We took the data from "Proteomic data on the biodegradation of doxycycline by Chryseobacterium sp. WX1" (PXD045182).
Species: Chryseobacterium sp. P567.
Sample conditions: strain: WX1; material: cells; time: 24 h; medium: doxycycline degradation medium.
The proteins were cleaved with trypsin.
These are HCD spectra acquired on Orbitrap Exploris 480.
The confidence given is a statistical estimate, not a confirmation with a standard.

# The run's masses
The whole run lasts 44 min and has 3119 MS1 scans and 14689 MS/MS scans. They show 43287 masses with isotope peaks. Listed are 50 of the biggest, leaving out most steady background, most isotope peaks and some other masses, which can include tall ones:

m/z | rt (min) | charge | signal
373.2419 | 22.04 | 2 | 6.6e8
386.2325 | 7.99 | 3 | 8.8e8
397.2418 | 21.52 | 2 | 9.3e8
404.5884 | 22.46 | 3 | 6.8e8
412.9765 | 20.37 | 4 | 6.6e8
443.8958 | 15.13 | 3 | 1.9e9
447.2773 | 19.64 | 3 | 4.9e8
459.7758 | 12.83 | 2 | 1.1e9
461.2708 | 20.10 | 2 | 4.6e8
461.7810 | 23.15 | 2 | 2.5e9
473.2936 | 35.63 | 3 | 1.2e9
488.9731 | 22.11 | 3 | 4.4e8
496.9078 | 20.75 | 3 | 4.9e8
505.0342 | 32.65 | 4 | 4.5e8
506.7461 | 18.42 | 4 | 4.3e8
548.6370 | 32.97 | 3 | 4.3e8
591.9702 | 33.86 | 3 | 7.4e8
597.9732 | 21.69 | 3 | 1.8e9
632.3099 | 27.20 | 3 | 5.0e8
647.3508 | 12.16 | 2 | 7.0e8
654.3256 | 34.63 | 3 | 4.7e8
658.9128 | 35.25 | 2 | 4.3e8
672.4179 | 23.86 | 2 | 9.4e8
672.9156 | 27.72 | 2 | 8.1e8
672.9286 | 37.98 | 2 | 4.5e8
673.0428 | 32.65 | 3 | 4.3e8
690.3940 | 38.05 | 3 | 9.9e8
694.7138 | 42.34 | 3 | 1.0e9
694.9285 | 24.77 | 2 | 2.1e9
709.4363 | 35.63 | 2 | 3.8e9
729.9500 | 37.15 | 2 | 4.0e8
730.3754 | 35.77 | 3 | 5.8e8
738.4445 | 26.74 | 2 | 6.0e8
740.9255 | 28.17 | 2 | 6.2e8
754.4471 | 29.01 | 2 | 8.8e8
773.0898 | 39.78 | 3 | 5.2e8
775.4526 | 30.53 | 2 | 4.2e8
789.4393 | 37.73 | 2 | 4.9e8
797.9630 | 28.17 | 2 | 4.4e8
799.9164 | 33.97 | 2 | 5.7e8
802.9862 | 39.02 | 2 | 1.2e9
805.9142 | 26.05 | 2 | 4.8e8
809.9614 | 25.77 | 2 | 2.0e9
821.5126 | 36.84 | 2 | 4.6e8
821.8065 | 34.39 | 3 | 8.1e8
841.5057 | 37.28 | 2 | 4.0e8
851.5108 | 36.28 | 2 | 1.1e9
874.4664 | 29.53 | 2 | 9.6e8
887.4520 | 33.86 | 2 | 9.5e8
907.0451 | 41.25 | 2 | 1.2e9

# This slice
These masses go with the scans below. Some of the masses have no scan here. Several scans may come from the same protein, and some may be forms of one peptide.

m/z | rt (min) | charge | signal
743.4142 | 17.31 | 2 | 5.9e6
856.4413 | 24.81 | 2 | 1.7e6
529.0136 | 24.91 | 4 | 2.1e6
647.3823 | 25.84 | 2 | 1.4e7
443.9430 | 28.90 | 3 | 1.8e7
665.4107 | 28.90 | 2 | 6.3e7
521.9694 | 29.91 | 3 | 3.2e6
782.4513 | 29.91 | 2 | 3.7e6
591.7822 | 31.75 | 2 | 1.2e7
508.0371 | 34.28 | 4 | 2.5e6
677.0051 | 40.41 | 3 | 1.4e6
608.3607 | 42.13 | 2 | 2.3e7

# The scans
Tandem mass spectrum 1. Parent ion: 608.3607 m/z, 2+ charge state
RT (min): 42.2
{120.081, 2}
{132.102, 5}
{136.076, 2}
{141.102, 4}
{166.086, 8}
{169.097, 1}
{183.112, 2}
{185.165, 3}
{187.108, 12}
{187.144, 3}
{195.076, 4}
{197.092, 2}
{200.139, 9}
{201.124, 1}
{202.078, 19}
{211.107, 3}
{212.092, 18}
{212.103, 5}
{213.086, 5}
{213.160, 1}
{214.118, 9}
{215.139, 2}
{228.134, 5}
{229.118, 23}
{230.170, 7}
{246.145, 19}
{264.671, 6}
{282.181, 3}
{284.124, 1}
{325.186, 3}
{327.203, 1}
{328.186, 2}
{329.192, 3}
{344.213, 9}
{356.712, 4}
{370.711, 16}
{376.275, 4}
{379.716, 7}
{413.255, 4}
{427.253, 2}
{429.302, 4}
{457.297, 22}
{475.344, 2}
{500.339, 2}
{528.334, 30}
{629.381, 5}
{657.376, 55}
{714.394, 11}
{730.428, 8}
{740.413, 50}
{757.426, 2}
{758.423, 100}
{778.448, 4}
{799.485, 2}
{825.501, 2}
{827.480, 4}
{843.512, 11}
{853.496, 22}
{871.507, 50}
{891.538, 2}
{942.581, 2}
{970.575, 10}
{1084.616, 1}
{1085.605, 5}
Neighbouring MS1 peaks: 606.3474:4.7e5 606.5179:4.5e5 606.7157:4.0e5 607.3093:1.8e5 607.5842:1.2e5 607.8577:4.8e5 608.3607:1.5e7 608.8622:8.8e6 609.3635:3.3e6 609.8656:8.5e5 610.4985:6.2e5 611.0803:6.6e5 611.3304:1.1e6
Fragment annotation:
132.102 → y1
185.165 → LV-CO internal
187.144 → TL-CO internal
213.160 → LV internal
214.118 → VN internal
215.139 → TL internal
228.134 → y2-H2O
229.118 → y2-NH3
230.170 → intact tag
246.145 → y2
327.203 → y3-H2O
328.186 → y3-NH3
344.213 → b1
429.302 → a2
457.297 → b2
500.339 → a3
528.334 → b3
629.381 → a4
657.376 → b4
730.428 → a5
740.413 → b5-H2O
758.423 → b5
843.512 → a6
853.496 → b6-H2O
871.507 → b6
942.581 → a7
970.575 → b7
1084.616 → b8
Leading candidate: [+229.1629]-NLAETLVNL
How sure: almost certain, 99%
Protein: Large ribosomal subunit protein bL12 (rplL, A0A1Z3W4W9, Chryseobacterium indologenes)

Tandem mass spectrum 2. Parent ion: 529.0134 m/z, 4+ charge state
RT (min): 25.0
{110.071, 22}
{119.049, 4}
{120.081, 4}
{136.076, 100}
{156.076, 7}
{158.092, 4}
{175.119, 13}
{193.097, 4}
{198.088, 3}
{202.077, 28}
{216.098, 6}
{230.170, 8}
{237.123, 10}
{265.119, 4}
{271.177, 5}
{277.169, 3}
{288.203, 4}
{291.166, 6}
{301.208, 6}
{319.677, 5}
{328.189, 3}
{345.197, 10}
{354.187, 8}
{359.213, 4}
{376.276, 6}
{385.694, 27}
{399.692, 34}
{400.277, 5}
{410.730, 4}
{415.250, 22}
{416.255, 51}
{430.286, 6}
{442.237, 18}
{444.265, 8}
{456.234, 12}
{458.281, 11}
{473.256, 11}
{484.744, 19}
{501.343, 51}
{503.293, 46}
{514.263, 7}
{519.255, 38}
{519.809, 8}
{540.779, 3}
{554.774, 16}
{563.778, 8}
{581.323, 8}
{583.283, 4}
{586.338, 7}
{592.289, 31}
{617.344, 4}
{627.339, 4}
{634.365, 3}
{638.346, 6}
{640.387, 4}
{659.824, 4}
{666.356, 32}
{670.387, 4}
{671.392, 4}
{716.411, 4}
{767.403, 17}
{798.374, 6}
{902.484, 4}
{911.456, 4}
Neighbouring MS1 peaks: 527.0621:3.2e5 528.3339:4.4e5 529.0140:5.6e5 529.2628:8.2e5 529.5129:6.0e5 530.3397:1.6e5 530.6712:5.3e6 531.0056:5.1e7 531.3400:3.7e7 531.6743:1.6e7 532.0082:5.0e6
Fragment annotation:
110.071 → imm. H
136.076 → imm. Y
158.092 → y1-NH3
175.119 → y1
198.088 → SQ-H2O internal
216.098 → SQ internal
230.170 → intact tag
237.123 → YT-CO internal
265.119 → YT internal
271.177 → y2-NH3
288.203 → y2
291.166 → b3^2
319.677 → b4^2
345.197 → b1
399.692 → b5^2
444.265 → b2
456.234 → b6^2
484.744 → b7^2
503.293 → y4
519.255 → b8-H2O^2
554.774 → b9-H2O^2
563.778 → b9^2
581.323 → b3
583.283 → b10-H2O^2
592.289 → b10^2
638.346 → b4
666.356 → y5
767.403 → y6
798.374 → b5
911.456 → b6
Leading candidate: [+229.1629]-DVHGC[+57.0215]IGSAGYTYSQLR
How sure: almost certain, 99%
Protein: Uncharacterized protein (EU348_03080, A0A411DII8, Chryseobacterium indologenes)

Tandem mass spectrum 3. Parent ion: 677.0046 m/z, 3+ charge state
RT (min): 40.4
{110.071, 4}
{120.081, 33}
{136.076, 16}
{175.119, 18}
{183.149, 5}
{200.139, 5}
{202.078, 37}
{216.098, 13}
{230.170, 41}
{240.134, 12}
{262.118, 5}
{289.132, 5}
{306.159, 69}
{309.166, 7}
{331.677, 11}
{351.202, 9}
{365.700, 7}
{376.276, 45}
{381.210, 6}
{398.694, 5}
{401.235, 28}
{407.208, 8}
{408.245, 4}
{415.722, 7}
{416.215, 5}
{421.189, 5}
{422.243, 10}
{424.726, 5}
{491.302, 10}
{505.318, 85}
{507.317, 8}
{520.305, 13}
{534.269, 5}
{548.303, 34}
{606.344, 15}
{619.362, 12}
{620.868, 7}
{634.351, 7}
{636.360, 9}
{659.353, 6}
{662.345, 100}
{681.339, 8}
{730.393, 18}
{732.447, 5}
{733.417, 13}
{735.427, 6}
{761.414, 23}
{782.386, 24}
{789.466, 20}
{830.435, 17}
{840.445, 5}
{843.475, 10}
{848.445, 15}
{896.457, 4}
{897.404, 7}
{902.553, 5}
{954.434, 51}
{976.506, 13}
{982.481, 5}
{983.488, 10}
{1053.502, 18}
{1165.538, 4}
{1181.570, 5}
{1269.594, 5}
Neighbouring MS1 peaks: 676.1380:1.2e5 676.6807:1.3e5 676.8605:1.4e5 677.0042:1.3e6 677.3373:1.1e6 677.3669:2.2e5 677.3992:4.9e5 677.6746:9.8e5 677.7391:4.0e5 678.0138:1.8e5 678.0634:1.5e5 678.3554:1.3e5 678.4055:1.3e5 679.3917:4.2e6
Fragment annotation:
120.081 → imm. F
175.119 → y1
216.098 → SQ internal
230.170 → intact tag
262.118 → NF internal
289.132 → y2-NH3
306.159 → y2
401.235 → b2
421.189 → y3
520.305 → a3
534.269 → y4
548.303 → b3
634.351 → a4
662.345 → b4
681.339 → y5
733.417 → a5
761.414 → b5
782.386 → y6
830.435 → b6-H2O
848.445 → b6
897.404 → y7
954.434 → y8
976.506 → b7
1053.502 → y9
1181.570 → y10
Leading candidate: [+229.1629]-GNFNVSQVGDTFLDMR
How sure: almost certain, 99%
Protein: Beta-galactosidase (EU348_03995, A0A411DJD6, Chryseobacterium indologenes)

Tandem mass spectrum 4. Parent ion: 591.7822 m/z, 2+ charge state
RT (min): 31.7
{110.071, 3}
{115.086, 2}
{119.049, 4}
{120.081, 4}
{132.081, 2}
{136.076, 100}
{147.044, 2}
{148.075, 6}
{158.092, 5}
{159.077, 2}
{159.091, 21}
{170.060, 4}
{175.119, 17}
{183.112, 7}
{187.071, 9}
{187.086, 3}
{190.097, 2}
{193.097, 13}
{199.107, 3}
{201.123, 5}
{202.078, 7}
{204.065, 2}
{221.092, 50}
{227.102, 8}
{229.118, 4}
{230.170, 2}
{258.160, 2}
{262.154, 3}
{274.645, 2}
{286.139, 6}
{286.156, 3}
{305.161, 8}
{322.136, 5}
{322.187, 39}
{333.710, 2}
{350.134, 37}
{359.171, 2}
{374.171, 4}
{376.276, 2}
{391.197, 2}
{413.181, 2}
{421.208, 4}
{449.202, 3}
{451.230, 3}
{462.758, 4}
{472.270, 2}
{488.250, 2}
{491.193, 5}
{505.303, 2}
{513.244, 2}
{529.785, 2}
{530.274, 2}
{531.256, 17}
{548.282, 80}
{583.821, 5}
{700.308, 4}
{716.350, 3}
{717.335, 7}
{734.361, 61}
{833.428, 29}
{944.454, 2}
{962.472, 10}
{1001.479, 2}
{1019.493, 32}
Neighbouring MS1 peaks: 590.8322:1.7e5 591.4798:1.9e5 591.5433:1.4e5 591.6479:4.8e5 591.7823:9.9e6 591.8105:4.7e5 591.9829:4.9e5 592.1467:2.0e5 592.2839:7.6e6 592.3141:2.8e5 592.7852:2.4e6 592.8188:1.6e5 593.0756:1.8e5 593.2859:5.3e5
Fragment annotation:
120.081 → imm. F
136.076 → imm. Y
158.092 → y1-NH3
159.077 → GE-CO internal
159.091 → imm. W
175.119 → y1
187.071 → GE internal
193.097 → a2
199.107 → PE-CO internal
201.123 → EV-CO internal
221.092 → b2
227.102 → PE internal
229.118 → EV internal
258.160 → VW-CO internal
274.645 → y4^2
286.139 → GEV internal
286.156 → VW internal
305.161 → y2-NH3
322.136 → a3
322.187 → y2
350.134 → b3
359.171 → y5-NH3^2
374.171 → PEF internal
413.181 → WPE internal
421.208 → a4
449.202 → b4
451.230 → y3
530.274 → y4-H2O
531.256 → y4-NH3
548.282 → y4
716.350 → y5-H2O
717.335 → y5-NH3
734.361 → y5
833.428 → y6
944.454 → y7-H2O
962.472 → y7
1001.479 → y8-H2O
1019.493 → y8
Leading candidate: YGEVWPEFR
How sure: almost certain, 99%
Protein: Aminoglycoside-2''-adenylyltransferase (QX233_07660, A0A1N7PP55, Chryseobacterium gambrini)

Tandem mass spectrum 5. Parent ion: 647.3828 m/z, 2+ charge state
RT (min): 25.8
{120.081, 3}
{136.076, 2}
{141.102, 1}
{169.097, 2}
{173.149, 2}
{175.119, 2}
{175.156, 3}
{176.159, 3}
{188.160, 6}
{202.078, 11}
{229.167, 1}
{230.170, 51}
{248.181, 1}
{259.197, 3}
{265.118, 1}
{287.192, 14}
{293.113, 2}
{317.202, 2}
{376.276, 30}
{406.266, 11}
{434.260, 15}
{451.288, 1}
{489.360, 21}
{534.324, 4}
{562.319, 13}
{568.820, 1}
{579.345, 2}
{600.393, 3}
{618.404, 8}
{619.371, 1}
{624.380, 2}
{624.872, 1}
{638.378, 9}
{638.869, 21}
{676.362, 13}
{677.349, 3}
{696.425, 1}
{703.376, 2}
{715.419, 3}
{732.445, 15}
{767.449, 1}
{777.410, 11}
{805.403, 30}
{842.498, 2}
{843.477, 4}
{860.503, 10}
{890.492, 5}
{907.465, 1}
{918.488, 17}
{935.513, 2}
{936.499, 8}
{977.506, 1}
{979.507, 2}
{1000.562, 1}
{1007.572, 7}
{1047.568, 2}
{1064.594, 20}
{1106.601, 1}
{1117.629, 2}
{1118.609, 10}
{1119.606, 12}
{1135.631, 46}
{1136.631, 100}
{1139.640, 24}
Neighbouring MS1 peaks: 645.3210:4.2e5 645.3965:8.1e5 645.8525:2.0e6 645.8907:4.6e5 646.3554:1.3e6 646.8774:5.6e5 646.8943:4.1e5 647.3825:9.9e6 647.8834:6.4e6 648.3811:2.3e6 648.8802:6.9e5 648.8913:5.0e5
Fragment annotation:
120.081 → imm. F
230.170 → intact tag
259.197 → a1
287.192 → b1
376.276 → y1
406.266 → a2
434.260 → b2
489.360 → y2
534.324 → a3
562.319 → b3
600.393 → y3-H2O
618.404 → y3
638.378 → parent-H2O^2
638.869 → parent-NH3^2
676.362 → b4
715.419 → y4-NH3
732.445 → y4
777.410 → a5
805.403 → b5
842.498 → y5-H2O
843.477 → y5-NH3
860.503 → y5
890.492 → a6
918.488 → b6
1007.572 → y6
Leading candidate: [+229.1629]-GFQNELK[+229.1629]
How sure: almost certain, 99%
Protein: RNA polymerase sigma factor (AOB46_00340, A0A0N0IYJ4, Chryseobacterium indologenes)

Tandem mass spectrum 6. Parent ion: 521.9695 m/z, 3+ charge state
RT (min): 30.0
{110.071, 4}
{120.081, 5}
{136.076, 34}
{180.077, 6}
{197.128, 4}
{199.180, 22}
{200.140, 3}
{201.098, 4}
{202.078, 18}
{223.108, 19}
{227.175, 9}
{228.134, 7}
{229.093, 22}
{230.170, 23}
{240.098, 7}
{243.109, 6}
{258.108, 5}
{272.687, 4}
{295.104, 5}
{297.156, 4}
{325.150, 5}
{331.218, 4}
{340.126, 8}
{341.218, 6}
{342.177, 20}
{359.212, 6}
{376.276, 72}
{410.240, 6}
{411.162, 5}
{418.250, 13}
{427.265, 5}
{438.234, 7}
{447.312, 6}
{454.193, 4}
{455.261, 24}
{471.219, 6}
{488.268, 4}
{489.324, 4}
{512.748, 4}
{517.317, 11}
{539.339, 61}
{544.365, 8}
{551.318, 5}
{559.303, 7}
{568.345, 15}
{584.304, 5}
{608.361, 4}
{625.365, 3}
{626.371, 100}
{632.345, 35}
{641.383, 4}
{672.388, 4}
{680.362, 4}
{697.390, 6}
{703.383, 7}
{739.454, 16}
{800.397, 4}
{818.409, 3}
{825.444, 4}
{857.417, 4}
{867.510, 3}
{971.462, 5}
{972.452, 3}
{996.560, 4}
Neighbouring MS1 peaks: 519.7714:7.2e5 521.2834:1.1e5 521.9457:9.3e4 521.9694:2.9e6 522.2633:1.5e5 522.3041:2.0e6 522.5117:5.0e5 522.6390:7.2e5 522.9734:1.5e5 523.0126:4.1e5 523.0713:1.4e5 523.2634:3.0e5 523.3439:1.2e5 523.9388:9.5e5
Fragment annotation:
136.076 → imm. Y
199.180 → a2
200.140 → IN-CO internal
201.098 → NN-CO internal
227.175 → b2
228.134 → IN internal
229.093 → NN internal
230.170 → intact tag
240.098 → EQ-H2O internal
258.108 → EQ internal
341.218 → b3
342.177 → INN internal
376.276 → y1
427.265 → a4
438.234 → b4-NH3
455.261 → b4
471.219 → NNIE internal
539.339 → y2
551.318 → b5-NH3
568.345 → b5
608.361 → y3-H2O
626.371 → y3
680.362 → b6-NH3
697.390 → b6
739.454 → y4
825.444 → b7
867.510 → y5
996.560 → y6
Leading candidate: IINNIEQISYK[+229.1629]
How sure: almost certain, 99%
Protein: Toxic anion resistance protein (EU348_14695, A0A411DU48, Chryseobacterium indologenes)

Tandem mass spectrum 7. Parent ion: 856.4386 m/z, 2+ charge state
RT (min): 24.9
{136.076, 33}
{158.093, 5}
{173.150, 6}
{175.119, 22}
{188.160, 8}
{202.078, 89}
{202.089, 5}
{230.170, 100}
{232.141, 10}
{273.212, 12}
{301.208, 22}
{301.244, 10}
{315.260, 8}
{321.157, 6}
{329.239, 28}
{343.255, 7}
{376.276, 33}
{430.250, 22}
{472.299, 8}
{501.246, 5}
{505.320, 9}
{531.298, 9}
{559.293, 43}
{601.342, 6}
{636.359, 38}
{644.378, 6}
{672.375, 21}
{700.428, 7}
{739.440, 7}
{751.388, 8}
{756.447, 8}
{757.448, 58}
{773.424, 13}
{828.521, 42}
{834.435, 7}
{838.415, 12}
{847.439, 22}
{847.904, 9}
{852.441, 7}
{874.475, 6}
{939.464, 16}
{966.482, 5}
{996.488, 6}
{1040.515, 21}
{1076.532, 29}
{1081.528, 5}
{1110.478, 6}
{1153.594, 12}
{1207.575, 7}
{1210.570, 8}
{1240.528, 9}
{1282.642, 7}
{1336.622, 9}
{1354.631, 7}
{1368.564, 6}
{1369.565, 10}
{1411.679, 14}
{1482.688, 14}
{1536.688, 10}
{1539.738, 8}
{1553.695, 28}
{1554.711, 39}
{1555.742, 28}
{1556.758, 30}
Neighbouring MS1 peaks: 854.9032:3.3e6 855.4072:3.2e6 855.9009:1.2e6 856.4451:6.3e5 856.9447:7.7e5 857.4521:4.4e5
Fragment annotation:
230.170 → intact tag
273.212 → a1
301.208 → b1
376.276 → y1
430.250 → b2
505.320 → y2
531.298 → a3
559.293 → b3
636.359 → y3
644.378 → a4
672.375 → b4
751.388 → y4
773.424 → b5
838.415 → y5
847.439 → parent-H2O^2
874.475 → b6
939.464 → y6
1040.515 → y7
1076.532 → b8
1153.594 → y8
1207.575 → b9
1282.642 → y9
1336.622 → b10
1411.679 → y10
Leading candidate: [+229.1629]-AEEITTSDMEK[+229.1629]
How sure: highly likely, 90%
Protein: DUF885 domain-containing protein (EU348_18890, A0A411DRY4, Chryseobacterium indologenes)

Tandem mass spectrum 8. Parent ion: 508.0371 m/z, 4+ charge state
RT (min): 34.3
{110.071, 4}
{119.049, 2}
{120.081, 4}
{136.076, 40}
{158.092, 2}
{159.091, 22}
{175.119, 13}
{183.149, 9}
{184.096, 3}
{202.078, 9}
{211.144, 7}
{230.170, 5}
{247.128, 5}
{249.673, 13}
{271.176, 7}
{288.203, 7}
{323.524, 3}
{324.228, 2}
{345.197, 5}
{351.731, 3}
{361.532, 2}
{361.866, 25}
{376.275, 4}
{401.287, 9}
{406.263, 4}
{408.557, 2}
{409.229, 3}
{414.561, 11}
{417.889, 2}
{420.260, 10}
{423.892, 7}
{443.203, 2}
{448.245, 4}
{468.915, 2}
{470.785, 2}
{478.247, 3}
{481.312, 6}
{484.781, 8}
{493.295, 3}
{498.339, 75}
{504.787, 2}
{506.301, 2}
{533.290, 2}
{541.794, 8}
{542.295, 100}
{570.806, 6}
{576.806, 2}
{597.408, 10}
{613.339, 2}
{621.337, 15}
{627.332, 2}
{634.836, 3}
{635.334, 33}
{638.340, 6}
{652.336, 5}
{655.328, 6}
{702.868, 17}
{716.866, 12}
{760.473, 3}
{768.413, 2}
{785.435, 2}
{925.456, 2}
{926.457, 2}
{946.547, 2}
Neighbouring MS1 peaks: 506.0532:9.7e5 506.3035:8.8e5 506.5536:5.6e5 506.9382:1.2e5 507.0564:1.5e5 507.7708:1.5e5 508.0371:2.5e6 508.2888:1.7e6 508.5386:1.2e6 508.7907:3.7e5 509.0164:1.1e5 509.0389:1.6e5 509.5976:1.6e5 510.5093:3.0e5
Fragment annotation:
110.071 → imm. H
136.076 → imm. Y
158.092 → y1-NH3
159.091 → imm. W
175.119 → y1
183.149 → PI-CO internal
211.144 → PI internal
230.170 → intact tag
249.673 → y4^2
271.176 → y2-NH3
288.203 → y2
323.524 → b4^3
324.228 → PIL internal
345.197 → b1
351.731 → b2^2
361.866 → b5^3
401.287 → y3
420.260 → b3^2
423.892 → b6^3
478.247 → b7^3
481.312 → y4-NH3
484.781 → b4^2
498.339 → y4
533.290 → b5-H2O^2
542.295 → b5^2
597.408 → y5
635.334 → b6^2
716.866 → b7^2
760.473 → y6
946.547 → y7
Leading candidate: [+229.1629]-DK[+229.1629]HEDWYVPILR
How sure: almost certain, 99%
Protein: Chloride channel protein (EU348_07630, A0A411DL01, Chryseobacterium indologenes)

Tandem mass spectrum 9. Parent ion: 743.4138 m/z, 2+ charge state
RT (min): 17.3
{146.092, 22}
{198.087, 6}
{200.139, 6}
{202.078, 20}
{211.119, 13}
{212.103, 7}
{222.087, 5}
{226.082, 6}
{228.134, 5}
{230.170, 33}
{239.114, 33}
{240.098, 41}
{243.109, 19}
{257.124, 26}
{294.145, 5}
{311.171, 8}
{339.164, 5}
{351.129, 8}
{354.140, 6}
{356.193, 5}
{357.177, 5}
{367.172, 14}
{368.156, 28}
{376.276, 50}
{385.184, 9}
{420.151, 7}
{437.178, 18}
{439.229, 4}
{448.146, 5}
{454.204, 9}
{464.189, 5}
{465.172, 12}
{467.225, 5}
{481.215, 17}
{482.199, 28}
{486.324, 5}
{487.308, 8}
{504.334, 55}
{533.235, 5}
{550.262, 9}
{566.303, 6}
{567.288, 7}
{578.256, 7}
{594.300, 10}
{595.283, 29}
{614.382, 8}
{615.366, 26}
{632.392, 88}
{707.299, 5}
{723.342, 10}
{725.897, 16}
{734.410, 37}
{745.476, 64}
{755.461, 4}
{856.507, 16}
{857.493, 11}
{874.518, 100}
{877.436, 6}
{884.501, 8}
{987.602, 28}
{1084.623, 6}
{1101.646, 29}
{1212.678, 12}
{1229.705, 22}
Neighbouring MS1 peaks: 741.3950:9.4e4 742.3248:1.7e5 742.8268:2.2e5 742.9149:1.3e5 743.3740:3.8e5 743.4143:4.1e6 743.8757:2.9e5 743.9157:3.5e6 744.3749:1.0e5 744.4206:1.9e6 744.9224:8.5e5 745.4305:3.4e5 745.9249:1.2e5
Fragment annotation:
200.139 → NI-CO internal
228.134 → NI internal
230.170 → intact tag
239.114 → b2-H2O
240.098 → b2-NH3
243.109 → QN internal
257.124 → b2
339.164 → NIE-H2O internal
356.193 → QNI internal
357.177 → NIE internal
367.172 → b3-H2O
368.156 → b3-NH3
376.276 → y1
385.184 → b3
481.215 → b4-H2O
482.199 → b4-NH3
486.324 → y2-H2O
487.308 → y2-NH3
504.334 → y2
594.300 → b5-H2O
595.283 → b5-NH3
614.382 → y3-H2O
632.392 → y3
723.342 → b6-H2O
734.410 → parent-H2O^2
745.476 → y4
856.507 → y5-H2O
857.493 → y5-NH3
874.518 → y5
987.602 → y6
1084.623 → y7-NH3
1101.646 → y7
1212.678 → y8-NH3
1229.705 → y8
Leading candidate: QQQNIEIQQK[+229.1629]
How sure: almost certain, 99%
Protein: Toxic anion resistance protein (EU348_14695, A0A411DU48, Chryseobacterium indologenes)

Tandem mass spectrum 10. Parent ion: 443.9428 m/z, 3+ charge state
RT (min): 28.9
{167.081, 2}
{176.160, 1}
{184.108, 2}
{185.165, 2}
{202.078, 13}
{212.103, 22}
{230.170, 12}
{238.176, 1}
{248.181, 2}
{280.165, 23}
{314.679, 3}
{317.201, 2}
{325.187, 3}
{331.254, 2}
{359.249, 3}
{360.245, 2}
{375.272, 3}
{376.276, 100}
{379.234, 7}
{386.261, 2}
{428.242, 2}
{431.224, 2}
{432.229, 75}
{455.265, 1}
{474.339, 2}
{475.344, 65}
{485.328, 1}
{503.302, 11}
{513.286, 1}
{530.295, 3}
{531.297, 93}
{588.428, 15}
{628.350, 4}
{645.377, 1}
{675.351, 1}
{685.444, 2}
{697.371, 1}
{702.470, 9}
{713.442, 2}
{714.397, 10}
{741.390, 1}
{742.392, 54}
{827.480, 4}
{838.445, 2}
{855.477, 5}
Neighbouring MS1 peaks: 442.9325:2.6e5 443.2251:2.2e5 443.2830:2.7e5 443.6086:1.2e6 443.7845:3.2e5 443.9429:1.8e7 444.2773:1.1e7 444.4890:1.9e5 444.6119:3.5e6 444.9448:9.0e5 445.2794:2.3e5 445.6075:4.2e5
Fragment annotation:
184.108 → PN-CO internal
212.103 → PN internal
230.170 → intact tag
238.176 → y2^2
317.201 → b1
325.187 → PNL internal
359.249 → y1-NH3
376.276 → y1
432.229 → b2
475.344 → y2
503.302 → a3
513.286 → b3-H2O
531.297 → b3
588.428 → y3
628.350 → b4
685.444 → y4-NH3
702.470 → y4
714.397 → a5
742.392 → b5
827.480 → a6
838.445 → b6-NH3
855.477 → b6
Leading candidate: [+229.1629]-SDVPNLVK[+229.1629]
How sure: almost certain, 99%
Protein: Deoxynucleoside kinase (EG352_06320, A0A1Z3W270, Chryseobacterium indologenes)

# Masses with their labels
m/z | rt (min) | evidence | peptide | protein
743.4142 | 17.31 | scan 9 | QQQNIEIQQK[+229.1629] | Toxic anion resistance protein (A0A411DU48)
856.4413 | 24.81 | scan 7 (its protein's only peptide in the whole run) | [+229.1629]-AEEITTSDMEK[+229.1629] | DUF885 domain-containing protein (A0A411DRY4) (rests on one peptide)
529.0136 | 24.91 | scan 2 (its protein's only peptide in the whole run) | [+229.1629]-DVHGC[+57.0215]IGSAGYTYSQLR | Uncharacterized protein (A0A411DII8) (rests on one peptide)
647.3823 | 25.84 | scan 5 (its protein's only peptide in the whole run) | [+229.1629]-GFQNELK[+229.1629] | RNA polymerase sigma factor (A0A0N0IYJ4) (rests on one peptide)
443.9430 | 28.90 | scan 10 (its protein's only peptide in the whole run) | [+229.1629]-SDVPNLVK[+229.1629] | Deoxynucleoside kinase (A0A1Z3W270) (rests on one peptide)
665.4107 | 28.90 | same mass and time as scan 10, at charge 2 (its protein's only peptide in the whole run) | [+229.1629]-SDVPNLVK[+229.1629] | Deoxynucleoside kinase (A0A1Z3W270) (rests on one peptide)
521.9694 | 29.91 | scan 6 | IINNIEQISYK[+229.1629] | Toxic anion resistance protein (A0A411DU48)
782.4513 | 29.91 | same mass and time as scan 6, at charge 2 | IINNIEQISYK[+229.1629] | Toxic anion resistance protein (A0A411DU48)
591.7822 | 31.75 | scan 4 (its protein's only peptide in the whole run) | YGEVWPEFR | Aminoglycoside-2''-adenylyltransferase (A0A1N7PP55) (rests on one peptide)
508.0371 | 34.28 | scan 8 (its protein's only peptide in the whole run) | [+229.1629]-DK[+229.1629]HEDWYVPILR | Chloride channel protein (A0A411DL01) (rests on one peptide)
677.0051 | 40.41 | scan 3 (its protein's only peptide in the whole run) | [+229.1629]-GNFNVSQVGDTFLDMR | Beta-galactosidase (A0A411DJD6) (rests on one peptide)
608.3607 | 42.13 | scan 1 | [+229.1629]-NLAETLVNL | rplL

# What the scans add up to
- Scans 6 and 9: 2 peptides of Toxic anion resistance protein (EU348_14695, A0A411DU48, Chryseobacterium indologenes). These scans cover residues 134-144 and 275-284 of its 366 residues.